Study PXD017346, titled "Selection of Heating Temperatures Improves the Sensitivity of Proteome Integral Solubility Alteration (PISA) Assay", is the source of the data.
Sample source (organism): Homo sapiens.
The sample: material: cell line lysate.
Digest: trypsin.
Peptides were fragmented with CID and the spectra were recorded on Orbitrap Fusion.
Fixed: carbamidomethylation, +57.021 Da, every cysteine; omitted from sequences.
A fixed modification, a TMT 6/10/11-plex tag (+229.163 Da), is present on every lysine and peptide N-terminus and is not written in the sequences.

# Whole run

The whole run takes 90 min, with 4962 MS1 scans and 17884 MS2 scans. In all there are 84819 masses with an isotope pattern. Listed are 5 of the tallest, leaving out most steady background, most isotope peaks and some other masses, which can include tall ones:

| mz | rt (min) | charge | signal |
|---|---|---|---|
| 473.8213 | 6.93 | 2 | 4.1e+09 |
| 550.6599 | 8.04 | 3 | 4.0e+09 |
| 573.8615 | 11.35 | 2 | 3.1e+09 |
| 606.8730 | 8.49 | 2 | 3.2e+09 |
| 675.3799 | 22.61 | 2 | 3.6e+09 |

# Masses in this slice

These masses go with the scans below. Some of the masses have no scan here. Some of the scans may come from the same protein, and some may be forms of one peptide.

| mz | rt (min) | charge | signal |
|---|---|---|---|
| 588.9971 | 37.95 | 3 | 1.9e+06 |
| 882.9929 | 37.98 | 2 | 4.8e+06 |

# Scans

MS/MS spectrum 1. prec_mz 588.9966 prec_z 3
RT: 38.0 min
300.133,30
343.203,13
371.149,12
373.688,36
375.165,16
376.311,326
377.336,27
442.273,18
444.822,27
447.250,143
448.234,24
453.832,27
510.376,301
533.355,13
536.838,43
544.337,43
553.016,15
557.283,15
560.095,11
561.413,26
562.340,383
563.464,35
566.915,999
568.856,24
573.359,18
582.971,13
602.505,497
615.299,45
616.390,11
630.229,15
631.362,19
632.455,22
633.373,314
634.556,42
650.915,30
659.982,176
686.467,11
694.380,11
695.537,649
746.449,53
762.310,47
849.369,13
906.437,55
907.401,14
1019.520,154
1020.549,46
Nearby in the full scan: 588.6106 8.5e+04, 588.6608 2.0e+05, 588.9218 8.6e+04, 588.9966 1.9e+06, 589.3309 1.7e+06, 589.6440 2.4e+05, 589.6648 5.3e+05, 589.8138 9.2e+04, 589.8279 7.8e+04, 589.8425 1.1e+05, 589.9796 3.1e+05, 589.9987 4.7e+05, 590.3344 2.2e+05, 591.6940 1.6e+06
Fragment ions: 562.340 is y3; 633.373 is y4; 746.449 is y5; 906.437 is b7; 1019.520 is b8; 544.337 is y3-H2O
Proposed sequence: IGCAMSGLIADAK (prob. 0.85)

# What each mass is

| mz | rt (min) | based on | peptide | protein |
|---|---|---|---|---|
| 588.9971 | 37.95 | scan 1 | IGCAMSGLIADAK | PSMA5 |
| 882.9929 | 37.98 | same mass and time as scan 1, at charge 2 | IGCAMSGLIADAK | PSMA5 |